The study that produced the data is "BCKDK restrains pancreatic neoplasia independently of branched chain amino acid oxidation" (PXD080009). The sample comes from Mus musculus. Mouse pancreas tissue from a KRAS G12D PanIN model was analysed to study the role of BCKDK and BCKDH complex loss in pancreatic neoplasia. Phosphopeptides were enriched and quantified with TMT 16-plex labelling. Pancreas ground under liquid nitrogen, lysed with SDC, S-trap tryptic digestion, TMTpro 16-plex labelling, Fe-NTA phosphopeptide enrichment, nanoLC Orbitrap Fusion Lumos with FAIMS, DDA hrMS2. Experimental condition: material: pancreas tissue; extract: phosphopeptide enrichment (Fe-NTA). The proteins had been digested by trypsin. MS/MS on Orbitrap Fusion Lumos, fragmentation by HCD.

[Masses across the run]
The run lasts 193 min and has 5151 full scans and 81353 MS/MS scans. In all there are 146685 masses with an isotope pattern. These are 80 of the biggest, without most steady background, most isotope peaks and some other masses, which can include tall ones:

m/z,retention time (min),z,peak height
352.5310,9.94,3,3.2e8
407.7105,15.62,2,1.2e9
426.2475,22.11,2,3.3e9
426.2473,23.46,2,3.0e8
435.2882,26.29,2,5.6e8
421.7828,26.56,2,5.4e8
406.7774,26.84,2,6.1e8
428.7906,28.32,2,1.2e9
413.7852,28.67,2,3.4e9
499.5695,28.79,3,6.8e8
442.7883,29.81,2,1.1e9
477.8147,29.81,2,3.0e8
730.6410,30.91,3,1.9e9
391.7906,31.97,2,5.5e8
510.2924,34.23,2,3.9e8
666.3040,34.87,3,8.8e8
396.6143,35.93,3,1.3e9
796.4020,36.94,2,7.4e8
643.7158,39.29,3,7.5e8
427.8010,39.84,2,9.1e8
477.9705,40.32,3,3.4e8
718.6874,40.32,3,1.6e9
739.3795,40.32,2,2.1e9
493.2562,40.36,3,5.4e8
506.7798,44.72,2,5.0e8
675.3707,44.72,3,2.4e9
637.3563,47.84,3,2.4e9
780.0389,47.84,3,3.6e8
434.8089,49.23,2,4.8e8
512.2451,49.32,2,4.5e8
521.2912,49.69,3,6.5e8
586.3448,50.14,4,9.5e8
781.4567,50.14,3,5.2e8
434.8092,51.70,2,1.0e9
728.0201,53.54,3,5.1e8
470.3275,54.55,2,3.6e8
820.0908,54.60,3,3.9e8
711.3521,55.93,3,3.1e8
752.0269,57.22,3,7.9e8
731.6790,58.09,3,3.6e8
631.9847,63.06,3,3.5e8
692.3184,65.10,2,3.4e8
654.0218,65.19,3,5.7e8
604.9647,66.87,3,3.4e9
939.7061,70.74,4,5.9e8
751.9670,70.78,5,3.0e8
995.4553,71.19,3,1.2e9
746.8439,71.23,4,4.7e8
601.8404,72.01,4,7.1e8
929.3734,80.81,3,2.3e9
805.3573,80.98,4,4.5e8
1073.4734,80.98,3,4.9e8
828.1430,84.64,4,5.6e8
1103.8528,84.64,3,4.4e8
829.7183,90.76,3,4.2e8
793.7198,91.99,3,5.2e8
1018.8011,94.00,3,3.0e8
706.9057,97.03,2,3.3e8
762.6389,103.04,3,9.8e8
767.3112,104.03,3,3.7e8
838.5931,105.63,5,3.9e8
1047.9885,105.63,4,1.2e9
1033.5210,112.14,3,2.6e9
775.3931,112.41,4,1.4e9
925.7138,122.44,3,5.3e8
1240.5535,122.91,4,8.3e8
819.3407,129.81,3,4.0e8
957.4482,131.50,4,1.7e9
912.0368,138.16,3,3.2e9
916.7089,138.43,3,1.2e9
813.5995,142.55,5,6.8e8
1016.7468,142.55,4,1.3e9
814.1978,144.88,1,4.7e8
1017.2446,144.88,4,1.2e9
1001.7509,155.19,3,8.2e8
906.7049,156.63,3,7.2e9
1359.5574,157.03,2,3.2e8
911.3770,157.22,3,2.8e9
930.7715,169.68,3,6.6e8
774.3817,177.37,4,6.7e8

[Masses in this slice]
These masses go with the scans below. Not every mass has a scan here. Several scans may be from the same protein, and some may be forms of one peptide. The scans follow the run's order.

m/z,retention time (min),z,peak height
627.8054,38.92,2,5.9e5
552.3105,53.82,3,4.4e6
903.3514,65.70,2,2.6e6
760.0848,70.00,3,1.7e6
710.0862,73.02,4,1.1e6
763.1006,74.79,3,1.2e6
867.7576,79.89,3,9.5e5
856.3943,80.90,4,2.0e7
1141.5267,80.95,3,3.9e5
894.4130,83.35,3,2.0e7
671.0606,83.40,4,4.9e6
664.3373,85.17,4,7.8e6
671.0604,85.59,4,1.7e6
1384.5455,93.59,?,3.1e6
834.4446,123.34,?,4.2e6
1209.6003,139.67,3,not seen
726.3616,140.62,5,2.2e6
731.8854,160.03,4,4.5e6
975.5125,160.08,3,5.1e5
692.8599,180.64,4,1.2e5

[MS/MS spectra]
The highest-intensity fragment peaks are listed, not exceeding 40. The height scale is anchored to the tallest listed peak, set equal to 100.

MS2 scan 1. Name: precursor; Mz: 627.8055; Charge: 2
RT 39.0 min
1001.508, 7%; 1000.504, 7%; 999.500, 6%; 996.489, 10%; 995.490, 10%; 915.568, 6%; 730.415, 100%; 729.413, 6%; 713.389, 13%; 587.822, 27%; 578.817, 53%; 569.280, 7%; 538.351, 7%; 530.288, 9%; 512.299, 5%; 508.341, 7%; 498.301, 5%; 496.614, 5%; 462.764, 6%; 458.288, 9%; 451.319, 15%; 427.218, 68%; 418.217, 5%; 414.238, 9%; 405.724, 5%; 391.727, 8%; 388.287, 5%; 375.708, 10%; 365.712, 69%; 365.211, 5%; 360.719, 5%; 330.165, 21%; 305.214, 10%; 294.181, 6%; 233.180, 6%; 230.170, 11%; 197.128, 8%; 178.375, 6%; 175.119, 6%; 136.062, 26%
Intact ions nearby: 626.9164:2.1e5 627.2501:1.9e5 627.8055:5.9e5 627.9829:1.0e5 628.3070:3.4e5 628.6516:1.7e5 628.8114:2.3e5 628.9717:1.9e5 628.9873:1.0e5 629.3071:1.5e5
Putative IDs:
* [+304.2071]-ERGT[+79.9663]PPVD (prob. 99%)
Source protein: Protein PRRC2A (Prrc2a, Q7TSC1)
Peak identities:
int PV 197.128
int PPV 294.181
cleaved tag 305.214
y3 330.165
b4-H3PO4++ 365.712
b5-H3PO4++ 414.238
y4 427.218
b6-H3PO4++ 462.764
b7-H3PO4++ 512.299
prec-H3PO4++ 578.817
b4-H3PO4 730.415

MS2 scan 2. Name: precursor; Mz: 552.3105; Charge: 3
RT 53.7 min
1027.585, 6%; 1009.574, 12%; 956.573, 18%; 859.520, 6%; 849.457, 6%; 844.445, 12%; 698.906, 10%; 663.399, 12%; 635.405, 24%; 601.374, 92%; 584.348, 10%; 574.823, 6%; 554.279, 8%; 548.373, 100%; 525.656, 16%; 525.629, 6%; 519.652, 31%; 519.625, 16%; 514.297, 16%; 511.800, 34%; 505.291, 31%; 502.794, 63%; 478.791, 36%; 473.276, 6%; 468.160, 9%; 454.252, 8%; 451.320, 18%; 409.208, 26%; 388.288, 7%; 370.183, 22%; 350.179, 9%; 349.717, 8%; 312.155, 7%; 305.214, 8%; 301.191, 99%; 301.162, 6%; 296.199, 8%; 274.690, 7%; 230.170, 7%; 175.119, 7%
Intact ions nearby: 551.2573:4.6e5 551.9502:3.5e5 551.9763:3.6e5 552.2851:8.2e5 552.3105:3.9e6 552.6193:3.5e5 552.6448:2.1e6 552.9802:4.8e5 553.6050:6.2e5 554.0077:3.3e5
Putative IDs:
* [+304.2071]-RGT[+79.9663]PPVDPK[+304.2071] (prob. 99%)
Source protein: Protein PRRC2A (Prrc2a, Q7TSC1)
Peak identities:
y2++ 274.690
b3-H3PO4++ 301.191
cleaved tag 305.214
int PVD 312.155
b4-H3PO4++ 349.717
b3++ 350.179
int PPVD 409.208
y1 451.320
y6++ 478.791
b7-H3PO4++ 505.291
prec-H3PO4+++ 519.652
y2 548.373
b7++ 554.279
b3-H3PO4 601.374
y3 663.399
y5 859.520
y6 956.573
b7-H3PO4 1009.574

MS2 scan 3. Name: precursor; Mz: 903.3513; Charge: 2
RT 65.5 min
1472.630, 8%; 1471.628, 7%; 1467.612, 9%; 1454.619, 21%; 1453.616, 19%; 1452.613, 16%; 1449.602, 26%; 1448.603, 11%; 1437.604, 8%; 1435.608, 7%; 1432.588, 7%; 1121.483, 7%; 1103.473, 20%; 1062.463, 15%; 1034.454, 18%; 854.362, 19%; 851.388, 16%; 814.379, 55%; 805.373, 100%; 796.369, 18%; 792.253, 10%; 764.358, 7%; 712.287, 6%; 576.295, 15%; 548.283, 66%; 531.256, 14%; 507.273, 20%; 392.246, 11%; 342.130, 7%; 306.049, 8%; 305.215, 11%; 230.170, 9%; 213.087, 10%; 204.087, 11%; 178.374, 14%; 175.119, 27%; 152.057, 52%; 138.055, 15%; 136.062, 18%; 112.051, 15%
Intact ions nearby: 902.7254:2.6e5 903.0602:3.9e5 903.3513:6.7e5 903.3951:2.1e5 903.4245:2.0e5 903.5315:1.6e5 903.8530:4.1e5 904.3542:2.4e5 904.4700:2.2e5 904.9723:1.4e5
Putative IDs:
* [+304.2071]-SDS[+79.9663]GGS[+79.9663]SSEPFER (prob. 95%)
Source protein: Protein PRRC2A (Prrc2a, Q7TSC1)
Peak identities:
y1 175.119
cleaved tag 305.215
b1 392.246
b2 507.273
y4-NH3 531.256
y4 548.283
b3-H3PO4 576.295
y6 764.358
y7 851.388
prec-H3PO4++ 854.362
y10-H3PO4 1034.454

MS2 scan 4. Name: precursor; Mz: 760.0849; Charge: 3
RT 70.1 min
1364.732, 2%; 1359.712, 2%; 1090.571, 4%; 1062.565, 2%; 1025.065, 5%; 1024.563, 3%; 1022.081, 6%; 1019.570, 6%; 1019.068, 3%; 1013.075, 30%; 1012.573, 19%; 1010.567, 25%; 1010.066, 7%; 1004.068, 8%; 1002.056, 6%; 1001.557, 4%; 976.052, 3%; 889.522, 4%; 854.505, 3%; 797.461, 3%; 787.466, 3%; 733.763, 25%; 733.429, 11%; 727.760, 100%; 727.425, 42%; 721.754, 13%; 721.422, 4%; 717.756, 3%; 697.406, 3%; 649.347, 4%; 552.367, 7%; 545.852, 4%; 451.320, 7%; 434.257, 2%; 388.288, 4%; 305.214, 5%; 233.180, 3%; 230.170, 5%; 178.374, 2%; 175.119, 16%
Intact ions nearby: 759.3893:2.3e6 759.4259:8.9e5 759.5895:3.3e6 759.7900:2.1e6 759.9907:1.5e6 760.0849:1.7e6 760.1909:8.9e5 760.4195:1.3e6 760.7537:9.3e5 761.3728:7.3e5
Putative IDs:
* [+304.2071]-RK[+304.2071]QS[+79.9663]SSEISLAVER (prob. 90%)
Source protein: Protein PRRC2A (Prrc2a, Q7TSC1)
Peak identities:
y1 175.119
cleaved tag 305.214
b4-H3PO4++ 545.852
b7-H3PO4++ 697.406
prec-H3PO4+++ 727.425
prec-H3PO4+++ isotope 727.760
y7 787.466
b9-H3PO4++ 797.461
b11-H3PO4++ 889.522
y10 1090.571

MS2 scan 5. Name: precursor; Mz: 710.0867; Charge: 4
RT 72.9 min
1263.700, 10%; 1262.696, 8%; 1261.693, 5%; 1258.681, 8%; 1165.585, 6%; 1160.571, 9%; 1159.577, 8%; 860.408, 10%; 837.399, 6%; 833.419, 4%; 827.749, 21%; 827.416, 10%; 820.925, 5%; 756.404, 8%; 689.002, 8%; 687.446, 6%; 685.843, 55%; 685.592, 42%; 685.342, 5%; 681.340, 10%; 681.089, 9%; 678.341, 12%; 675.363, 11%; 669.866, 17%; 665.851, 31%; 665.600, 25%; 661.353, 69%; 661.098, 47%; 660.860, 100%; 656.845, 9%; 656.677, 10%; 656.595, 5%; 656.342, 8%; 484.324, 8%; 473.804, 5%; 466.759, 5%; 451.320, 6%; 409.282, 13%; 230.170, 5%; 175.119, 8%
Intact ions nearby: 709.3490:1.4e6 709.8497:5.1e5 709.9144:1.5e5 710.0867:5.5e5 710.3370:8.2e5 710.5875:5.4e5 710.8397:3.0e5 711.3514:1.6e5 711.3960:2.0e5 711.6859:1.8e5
Putative IDs:
* [+304.2071]-T[+79.9663]ASETRS[+79.9663]EGSEYEEIPK[+304.2071]R (prob. 50%)
* [+304.2071]-TAS[+79.9663]ETRS[+79.9663]EGSEYEEIPK[+304.2071]R (prob. 20%)
* [+304.2071]-TASET[+79.9663]RS[+79.9663]EGSEYEEIPK[+304.2071]R (prob. 5%)
The peaks do not settle the modification site.
Source protein: Protein PRRC2A (Prrc2a, Q7TSC1), if the peptide is right
Peak identities under the best match:
y1 175.119
y4++ 409.282
b6-H3PO4++ 466.759
y5++ 473.804
b4-H3PO4 675.363
prec-H3PO4++++ 685.592
prec-H3PO4++++ isotope 685.843
y3-NH3 687.446
y14+++ 689.002
y10++ 756.404
y11++ 820.925

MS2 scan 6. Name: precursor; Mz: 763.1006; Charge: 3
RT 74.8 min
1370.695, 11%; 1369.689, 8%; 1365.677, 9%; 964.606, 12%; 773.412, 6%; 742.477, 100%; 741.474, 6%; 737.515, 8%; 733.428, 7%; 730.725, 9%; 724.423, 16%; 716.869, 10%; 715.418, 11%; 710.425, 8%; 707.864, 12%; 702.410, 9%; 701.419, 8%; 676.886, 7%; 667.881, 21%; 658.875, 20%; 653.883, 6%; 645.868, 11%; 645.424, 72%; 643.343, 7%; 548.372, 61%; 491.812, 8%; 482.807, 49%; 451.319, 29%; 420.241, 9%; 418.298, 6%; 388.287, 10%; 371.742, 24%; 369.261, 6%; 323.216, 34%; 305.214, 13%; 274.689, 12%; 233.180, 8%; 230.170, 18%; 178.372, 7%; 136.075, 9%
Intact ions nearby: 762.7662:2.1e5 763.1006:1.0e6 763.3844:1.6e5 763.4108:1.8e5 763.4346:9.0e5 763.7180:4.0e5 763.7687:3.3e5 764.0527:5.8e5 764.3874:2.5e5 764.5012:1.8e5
Putative IDs:
* [+304.2071]-K[+304.2071]GTS[+79.9663]PGSELPPPK[+304.2071] (prob. 90%)
* [+304.2071]-K[+304.2071]GT[+79.9663]SPGSELPPPK[+304.2071] (prob. 5%)
The peaks do not settle the modification site.
Source protein: Protein PRRC2A (Prrc2a, Q7TSC1)
Peak identities under the best match:
y2++ 274.689
cleaved tag 305.214
y3++ 323.216
b1++ 369.261
y4++ 371.742
y1 451.319
b4-H3PO4++ 482.807
y2 548.372
b7-H2O++ 643.343
y3 645.424
b8-H3PO4++ 667.881
b8-H2O++ 707.864
b8++ 716.869
b9-H3PO4++ 724.423
b1 737.515
y4 742.477
b9++ 773.412
b4-H3PO4 964.606

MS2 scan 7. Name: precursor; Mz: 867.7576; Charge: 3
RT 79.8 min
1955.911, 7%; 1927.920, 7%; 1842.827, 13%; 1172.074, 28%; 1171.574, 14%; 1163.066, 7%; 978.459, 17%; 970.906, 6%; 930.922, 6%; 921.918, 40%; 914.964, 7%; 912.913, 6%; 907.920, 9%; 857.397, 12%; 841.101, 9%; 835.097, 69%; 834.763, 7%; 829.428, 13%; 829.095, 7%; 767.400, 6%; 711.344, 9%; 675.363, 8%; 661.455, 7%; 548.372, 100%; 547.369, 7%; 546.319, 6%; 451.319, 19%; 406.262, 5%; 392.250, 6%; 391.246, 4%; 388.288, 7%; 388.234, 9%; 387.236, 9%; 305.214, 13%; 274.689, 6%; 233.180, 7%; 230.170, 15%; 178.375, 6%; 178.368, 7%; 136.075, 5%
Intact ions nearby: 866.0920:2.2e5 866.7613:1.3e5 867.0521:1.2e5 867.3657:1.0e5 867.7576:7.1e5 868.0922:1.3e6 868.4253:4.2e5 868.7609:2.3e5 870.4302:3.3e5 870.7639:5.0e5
Putative IDs:
* [+304.2071]-TAS[+79.9663]ETRSEGSEYEEIPK[+304.2071] (prob. 85%)
Source protein: Protein PRRC2A (Prrc2a, Q7TSC1)
Peak identities:
imm Y 136.075
y2++ 274.689
cleaved tag 305.214
y4-NH3++ 387.236
b1 406.262
y1 451.319
b3-H3PO4 546.319
y2 548.372
y3 661.455
b4-H3PO4 675.363
b11-H3PO4++ 711.344
prec-H3PO4+++ 835.097
b13-H3PO4++ 857.397
y13++ 914.964
b14-H3PO4++ 921.918
b14++ 970.906
b15-H3PO4++ 978.459
b14-H3PO4 1842.827
b15-H3PO4 1955.911

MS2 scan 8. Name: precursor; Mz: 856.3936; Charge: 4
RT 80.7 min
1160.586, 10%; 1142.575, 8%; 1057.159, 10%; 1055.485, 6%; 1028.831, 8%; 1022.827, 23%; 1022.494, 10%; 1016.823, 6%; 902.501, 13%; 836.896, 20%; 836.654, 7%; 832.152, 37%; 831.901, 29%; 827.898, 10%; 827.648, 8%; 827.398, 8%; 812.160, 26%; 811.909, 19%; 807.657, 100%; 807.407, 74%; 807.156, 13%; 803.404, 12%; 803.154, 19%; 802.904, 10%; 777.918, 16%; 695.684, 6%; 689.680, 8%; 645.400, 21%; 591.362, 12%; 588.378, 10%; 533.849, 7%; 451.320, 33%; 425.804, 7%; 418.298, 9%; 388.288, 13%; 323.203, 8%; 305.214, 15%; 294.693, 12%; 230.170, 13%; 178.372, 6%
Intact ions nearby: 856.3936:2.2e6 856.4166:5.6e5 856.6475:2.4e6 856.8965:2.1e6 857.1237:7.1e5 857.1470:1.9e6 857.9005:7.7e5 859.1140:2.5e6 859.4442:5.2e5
Putative IDs:
* [+304.2071]-LK[+304.2071]FS[+79.9663]DEEDGRDS[+79.9663]DEEGAEGHK[+304.2071] (prob. 99%)
Source protein: Protein PRRC2A (Prrc2a, Q7TSC1)
Peak identities:
y2++ 294.693
cleaved tag 305.214
y3++ 323.203
b1 418.298
b2++ 425.804
y1 451.320
b4-H3PO4++ 533.849
y2 588.378
b5-H3PO4++ 591.362
y3 645.400
b8-H3PO4++ 777.918
prec-H3PO4++++ 831.901
prec-H3PO4++++ isotope 832.152
y13-H3PO4++ 836.896
y6 902.501
y8-H2O 1142.575
y8 1160.586

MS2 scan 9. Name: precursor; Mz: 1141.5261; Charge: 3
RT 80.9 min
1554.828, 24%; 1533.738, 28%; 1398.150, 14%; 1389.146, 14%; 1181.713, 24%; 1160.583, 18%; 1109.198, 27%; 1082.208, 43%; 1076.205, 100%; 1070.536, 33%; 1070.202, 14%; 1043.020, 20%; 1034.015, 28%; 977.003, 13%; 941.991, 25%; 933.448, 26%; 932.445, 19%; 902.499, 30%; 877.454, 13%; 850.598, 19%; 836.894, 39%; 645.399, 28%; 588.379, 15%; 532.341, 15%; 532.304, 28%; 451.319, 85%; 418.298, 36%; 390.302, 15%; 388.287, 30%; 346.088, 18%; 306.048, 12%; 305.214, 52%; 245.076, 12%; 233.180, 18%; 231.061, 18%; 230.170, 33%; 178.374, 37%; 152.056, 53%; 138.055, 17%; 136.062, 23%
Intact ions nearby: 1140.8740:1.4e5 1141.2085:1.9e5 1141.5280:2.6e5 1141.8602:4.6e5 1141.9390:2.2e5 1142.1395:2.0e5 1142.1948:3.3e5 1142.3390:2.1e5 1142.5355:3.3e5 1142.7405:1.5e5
Same neutral mass as scan 8, in a different charge state and at about the same time. Recurring here: that scan's b1, y1, y2, y3, y6 and y8.
Putative IDs:
* [+304.2071]-LK[+304.2071]FS[+79.9663]DEEDGRDS[+79.9663]DEEGAEGHK[+304.2071] (prob. 99%)
Source protein: Protein PRRC2A (Prrc2a, Q7TSC1)
Peak identities:
cleaved tag 305.214
a1 390.302
b1 418.298
y1 451.319
y2 588.379
y3 645.399
y13-H3PO4++ 836.894
b2 850.598
y6 902.499
b11-H3PO4++ 941.991
y8 1160.583
b5-H3PO4 1181.713
b8-H3PO4 1554.828

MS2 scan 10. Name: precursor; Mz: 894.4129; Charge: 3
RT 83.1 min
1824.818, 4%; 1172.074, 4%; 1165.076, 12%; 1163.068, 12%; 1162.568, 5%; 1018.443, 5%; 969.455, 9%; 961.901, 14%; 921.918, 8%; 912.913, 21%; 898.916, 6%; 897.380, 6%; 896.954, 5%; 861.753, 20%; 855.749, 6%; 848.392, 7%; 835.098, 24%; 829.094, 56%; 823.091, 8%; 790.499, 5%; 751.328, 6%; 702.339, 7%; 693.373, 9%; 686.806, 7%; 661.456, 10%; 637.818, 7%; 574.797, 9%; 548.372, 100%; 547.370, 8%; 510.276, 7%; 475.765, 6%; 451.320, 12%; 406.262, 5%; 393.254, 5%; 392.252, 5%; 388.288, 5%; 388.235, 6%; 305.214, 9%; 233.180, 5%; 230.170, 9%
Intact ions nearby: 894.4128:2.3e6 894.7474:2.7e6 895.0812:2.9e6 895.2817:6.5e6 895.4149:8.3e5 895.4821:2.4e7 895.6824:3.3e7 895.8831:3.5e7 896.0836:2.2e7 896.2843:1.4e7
Compared with scan 7, the neutral mass is about 79.97 Da heavier. Shared peaks include scan 7's b1, y1, y2 and y3.
Putative IDs:
* [+304.2071]-TASETRS[+79.9663]EGS[+79.9663]EYEEIPK[+304.2071] (prob. 90%)
Source protein: Protein PRRC2A (Prrc2a, Q7TSC1)
Peak identities:
cleaved tag 305.214
b1 406.262
y1 451.320
b6++ 475.765
b7-H3PO4++ 510.276
y2 548.372
b8-H3PO4++ 574.797
y3 661.456
b10-H3PO4++ 686.806
b4 693.373
b11-H3PO4++ 751.328
y4 790.499
prec-H3PO4+++ 861.753
b13-H3PO4++ 897.380
b14-H3PO4++ 961.901
b15-H3PO4++ 1018.443

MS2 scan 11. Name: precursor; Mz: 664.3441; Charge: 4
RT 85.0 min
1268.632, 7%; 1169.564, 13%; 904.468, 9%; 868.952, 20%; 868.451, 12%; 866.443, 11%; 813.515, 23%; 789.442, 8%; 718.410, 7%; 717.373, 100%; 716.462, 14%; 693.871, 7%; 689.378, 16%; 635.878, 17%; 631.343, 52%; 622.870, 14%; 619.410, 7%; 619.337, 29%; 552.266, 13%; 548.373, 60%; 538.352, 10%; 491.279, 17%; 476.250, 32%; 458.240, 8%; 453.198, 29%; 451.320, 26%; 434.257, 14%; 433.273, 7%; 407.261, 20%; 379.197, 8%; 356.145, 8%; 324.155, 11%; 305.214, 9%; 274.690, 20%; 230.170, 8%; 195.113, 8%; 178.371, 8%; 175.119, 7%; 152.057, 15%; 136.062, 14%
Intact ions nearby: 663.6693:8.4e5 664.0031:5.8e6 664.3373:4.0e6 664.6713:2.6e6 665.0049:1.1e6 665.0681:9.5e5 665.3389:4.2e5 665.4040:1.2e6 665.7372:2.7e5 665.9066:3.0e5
Putative IDs:
* [+304.2071]-EGPEPPEEVPPPTT[+79.9663]PPAPK[+304.2071] (prob. 70%)
* [+304.2071]-EGPEPPEEVPPPT[+79.9663]TPPAPK[+304.2071] (prob. 25%)
The peaks do not settle the modification site.
Source protein: Protein PRRC2A (Prrc2a, Q7TSC1)
Peak identities under the best match:
int PP 195.113
y2++ 274.690
cleaved tag 305.214
int PEP 324.155
int PEE 356.145
y5++ 407.261
b1 434.257
y1 451.320
int EPPE 453.198
b2 491.279
y2 548.373
int PPEEV 552.266
y3 619.410
a4 689.378
y10++ 693.871
y4 716.462
b4 717.373
y5 813.515
b8 1169.564
b9 1268.632

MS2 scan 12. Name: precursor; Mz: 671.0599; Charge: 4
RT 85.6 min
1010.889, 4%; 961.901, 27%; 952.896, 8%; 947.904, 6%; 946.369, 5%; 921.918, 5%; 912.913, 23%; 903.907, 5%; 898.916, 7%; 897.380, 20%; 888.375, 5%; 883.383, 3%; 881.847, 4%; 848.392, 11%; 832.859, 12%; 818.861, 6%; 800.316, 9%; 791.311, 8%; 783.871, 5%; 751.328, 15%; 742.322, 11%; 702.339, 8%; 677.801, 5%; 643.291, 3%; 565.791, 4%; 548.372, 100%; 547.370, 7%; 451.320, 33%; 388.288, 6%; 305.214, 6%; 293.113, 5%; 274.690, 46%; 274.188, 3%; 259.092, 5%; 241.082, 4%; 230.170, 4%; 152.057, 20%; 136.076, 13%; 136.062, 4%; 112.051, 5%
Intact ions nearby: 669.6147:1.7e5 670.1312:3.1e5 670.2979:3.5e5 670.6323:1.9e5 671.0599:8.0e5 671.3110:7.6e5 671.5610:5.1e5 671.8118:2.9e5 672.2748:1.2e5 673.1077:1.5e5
Putative IDs:
* [+304.2071]-TAS[+79.9663]ETRS[+79.9663]EGSEYEEIPK[+304.2071] (prob. 25%)
* [+304.2071]-T[+79.9663]ASETRS[+79.9663]EGSEYEEIPK[+304.2071] (prob. 15%)
* [+304.2071]-T[+79.9663]AS[+79.9663]ETRSEGSEYEEIPK[+304.2071] (prob. 10%)
* [+304.2071]-TASET[+79.9663]RS[+79.9663]EGSEYEEIPK[+304.2071] (prob. 10%)
The peaks do not settle the modification site.
Source protein: Protein PRRC2A (Prrc2a, Q7TSC1), if the peptide is right
Peak identities under the best match:
imm Y 136.076
int EE-H2O 241.082
int EE 259.092
y2++ 274.690
int EY 293.113
cleaved tag 305.214
y1 451.320
y2 548.372
b9-H3PO4++ 643.291
b11-H3PO4++ 751.328
b11-H2O++ 791.311
b11++ 800.316
b12-H3PO4++ 832.859
b12++ 881.847
b13-H3PO4++ 897.380
b13++ 946.369
b14-H3PO4++ 961.901
b14++ 1010.889

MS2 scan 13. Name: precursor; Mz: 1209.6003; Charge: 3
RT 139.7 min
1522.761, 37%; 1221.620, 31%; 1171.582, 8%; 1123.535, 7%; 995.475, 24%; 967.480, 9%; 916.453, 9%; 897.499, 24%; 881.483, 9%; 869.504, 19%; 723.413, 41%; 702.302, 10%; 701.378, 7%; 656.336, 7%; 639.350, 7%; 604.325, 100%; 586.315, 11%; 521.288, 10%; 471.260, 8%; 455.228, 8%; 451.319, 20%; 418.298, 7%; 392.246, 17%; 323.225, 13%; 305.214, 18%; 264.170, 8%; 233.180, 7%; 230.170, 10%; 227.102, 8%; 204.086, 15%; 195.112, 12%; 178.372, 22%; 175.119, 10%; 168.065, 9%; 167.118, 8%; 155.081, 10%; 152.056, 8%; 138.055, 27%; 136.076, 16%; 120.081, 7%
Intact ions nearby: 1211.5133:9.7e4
Putative IDs:
* [+304.2071]-SET[+79.9663]PPVPPPPPYLANYPGFPENGTPGPPISR (prob. 90%)
Source protein: Protein PRRC2A (Prrc2a, Q7TSC1)
Peak identities:
imm F 120.081
imm Y 136.076
int PG 155.081
int PP-CO 167.118
y1 175.119
int PP 195.112
int PE 227.102
cleaved tag 305.214
b1 392.246
int PPPY 455.228
int PPYL 471.260
b2 521.288
b3-H3PO4 604.325
int PPPYLA 639.350
int PPYLAN 656.336
b4-H3PO4 701.378
b3 702.302
y7 723.413
y9 881.483
b6-H3PO4 897.499
a6 967.480
b6 995.475
y12 1221.620
y15 1522.761

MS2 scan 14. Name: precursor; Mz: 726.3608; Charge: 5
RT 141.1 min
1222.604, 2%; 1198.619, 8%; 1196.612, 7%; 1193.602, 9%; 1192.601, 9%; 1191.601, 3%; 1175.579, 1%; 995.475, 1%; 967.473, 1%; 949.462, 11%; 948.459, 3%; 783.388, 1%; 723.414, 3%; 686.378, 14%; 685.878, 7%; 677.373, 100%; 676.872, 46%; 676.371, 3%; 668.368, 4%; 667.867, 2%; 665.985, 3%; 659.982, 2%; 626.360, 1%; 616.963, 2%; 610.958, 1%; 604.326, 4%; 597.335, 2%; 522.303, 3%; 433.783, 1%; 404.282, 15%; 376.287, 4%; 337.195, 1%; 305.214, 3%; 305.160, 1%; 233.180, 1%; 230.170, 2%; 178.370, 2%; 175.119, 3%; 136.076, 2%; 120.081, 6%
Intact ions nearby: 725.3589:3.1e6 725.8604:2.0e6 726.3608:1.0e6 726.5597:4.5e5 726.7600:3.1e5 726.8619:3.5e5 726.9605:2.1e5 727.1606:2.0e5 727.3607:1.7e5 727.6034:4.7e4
Compared with scan 13, this peptide measures about 0.99 Da heavier. Shared peaks include that scan's b6, y1 and y7. Moved by the same mass: scan 13's y12 to 1222.604.
Putative IDs:
* [+304.2071]-SET[+79.9663]PPVPPPPPYLANYPGFPEN[+0.9840]GTPGPPISR (prob. 60%)
Source protein: Protein PRRC2A (Prrc2a, Q7TSC1), if the peptide is right
Peak identities:
imm F 120.081
imm Y 136.076
y1 175.119
cleaved tag 305.214
b3-H3PO4 604.326
y6 626.360
y7 723.414
b6 995.475
y12 1222.604

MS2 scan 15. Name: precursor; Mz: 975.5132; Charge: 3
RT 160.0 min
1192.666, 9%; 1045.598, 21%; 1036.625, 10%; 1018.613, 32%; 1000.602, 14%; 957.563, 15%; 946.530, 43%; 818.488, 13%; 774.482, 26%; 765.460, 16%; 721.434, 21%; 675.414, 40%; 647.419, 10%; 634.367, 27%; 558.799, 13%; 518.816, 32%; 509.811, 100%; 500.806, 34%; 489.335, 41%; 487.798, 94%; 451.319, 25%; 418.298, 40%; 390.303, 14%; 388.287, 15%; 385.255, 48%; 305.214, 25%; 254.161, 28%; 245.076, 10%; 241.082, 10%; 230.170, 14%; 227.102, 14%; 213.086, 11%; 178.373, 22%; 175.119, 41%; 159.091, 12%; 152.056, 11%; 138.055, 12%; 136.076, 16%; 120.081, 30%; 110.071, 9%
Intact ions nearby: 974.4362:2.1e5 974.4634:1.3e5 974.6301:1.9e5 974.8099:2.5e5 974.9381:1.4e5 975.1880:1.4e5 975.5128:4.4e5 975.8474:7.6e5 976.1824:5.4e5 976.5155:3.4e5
Putative IDs:
* [+304.2071]-LAWVGDVFTTTPTDPRPLTS[+79.9663]PLR (prob. 95%)
Source protein: Protein PRRC2A (Prrc2a, Q7TSC1)
Peak identities:
imm F 120.081
imm W 159.091
y1 175.119
int DP 213.086
int PR 254.161
cleaved tag 305.214
y3 385.255
a1 390.303
b1 418.298
b2 489.335
y9-H3PO4++ 509.811
y9++ 558.799
a3 647.419
b3 675.414
y7-H3PO4 765.460
b4 774.482
b6 946.530
y9-H3PO4 1018.613
b7 1045.598
b8 1192.666

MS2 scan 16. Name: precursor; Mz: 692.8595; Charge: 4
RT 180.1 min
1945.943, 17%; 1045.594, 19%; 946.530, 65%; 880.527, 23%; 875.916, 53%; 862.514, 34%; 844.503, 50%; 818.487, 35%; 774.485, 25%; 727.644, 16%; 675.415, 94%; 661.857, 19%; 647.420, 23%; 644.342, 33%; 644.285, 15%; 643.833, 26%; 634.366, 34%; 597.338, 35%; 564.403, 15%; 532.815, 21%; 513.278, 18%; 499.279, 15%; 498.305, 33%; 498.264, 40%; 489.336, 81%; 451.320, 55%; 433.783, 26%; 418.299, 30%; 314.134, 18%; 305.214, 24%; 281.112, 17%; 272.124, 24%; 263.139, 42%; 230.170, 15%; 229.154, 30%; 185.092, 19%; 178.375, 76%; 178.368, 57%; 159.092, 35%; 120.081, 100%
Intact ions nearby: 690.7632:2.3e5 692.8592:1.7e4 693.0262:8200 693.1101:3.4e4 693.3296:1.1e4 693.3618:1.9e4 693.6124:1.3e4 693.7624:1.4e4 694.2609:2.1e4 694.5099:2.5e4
Putative IDs:
* [+304.2071]-LAWVGDVFTTT[+79.9663]PTDPRPLTSPL (prob. 45%)
* [+304.2071]-LAWVGDVFT[+79.9663]TTPTDPRPLTSPL (prob. 20%)
* [+304.2071]-LAWVGDVFTT[+79.9663]TPTDPRPLTSPL (prob. 15%)
* [+304.2071]-LAWVGDVFTTTPTDPRPLTS[+79.9663]PL (prob. 5%)
The peaks do not settle the modification site.
Source protein: Protein PRRC2A (Prrc2a, Q7TSC1)
Peak identities under the best match:
imm F 120.081
imm W 159.092
int SP 185.092
y2 229.154
int VGD 272.124
cleaved tag 305.214
int PTD 314.134
b1 418.299
b2 489.336
y11++ 597.338
a3 647.420
b3 675.415
b4 774.485
y8-H2O 862.514
y8 880.527
b6 946.530
b7 1045.594

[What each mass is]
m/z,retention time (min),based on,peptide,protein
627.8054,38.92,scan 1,[+304.2071]-ERGT[+79.9663]PPVD,Prrc2a
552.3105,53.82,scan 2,[+304.2071]-RGT[+79.9663]PPVDPK[+304.2071],Prrc2a
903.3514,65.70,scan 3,[+304.2071]-SDS[+79.9663]GGS[+79.9663]SSEPFER,Prrc2a
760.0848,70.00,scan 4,[+304.2071]-RK[+304.2071]QS[+79.9663]SSEISLAVER,Prrc2a
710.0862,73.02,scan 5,[+304.2071]-T[+79.9663]ASETRS[+79.9663]EGSEYEEIPK[+304.2071]R (only a guess),"Prrc2a, if the peptide is right"
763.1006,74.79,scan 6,[+304.2071]-K[+304.2071]GTS[+79.9663]PGSELPPPK[+304.2071] (site uncertain),Prrc2a
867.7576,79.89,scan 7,[+304.2071]-TAS[+79.9663]ETRSEGSEYEEIPK[+304.2071],Prrc2a
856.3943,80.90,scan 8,[+304.2071]-LK[+304.2071]FS[+79.9663]DEEDGRDS[+79.9663]DEEGAEGHK[+304.2071],Prrc2a
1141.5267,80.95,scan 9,[+304.2071]-LK[+304.2071]FS[+79.9663]DEEDGRDS[+79.9663]DEEGAEGHK[+304.2071],Prrc2a
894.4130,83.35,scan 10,[+304.2071]-TASETRS[+79.9663]EGS[+79.9663]EYEEIPK[+304.2071],Prrc2a
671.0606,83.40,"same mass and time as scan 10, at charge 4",[+304.2071]-TASETRS[+79.9663]EGS[+79.9663]EYEEIPK[+304.2071],Prrc2a
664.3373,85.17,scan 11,[+304.2071]-EGPEPPEEVPPPTT[+79.9663]PPAPK[+304.2071] (site uncertain),Prrc2a
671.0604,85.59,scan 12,[+304.2071]-TAS[+79.9663]ETRS[+79.9663]EGSEYEEIPK[+304.2071] (only a guess),"Prrc2a, if the peptide is right"
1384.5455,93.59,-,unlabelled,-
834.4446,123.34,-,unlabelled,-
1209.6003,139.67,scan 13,[+304.2071]-SET[+79.9663]PPVPPPPPYLANYPGFPENGTPGPPISR,Prrc2a
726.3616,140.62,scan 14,[+304.2071]-SET[+79.9663]PPVPPPPPYLANYPGFPEN[+0.9840]GTPGPPISR (uncertain),"Prrc2a, if the peptide is right"
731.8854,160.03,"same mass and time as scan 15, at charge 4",[+304.2071]-LAWVGDVFTTTPTDPRPLTS[+79.9663]PLR,Prrc2a
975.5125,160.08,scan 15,[+304.2071]-LAWVGDVFTTTPTDPRPLTS[+79.9663]PLR,Prrc2a
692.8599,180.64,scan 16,[+304.2071]-LAWVGDVFTTT[+79.9663]PTDPRPLTSPL (site uncertain),Prrc2a

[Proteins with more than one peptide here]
- Scans 1, 2, 3, 4, 6, 7, 8, 9, 10, 11, 13, 15 and 16: 11 peptides of Protein PRRC2A (Prrc2a, Q7TSC1). These scans cover residues 339-359, 375-387, 451-464, 596-614, 759-771, 779-811, 823-853 and 1081-1097 of its 2158 residues. Scans 5, 12 and 14 may belong here too.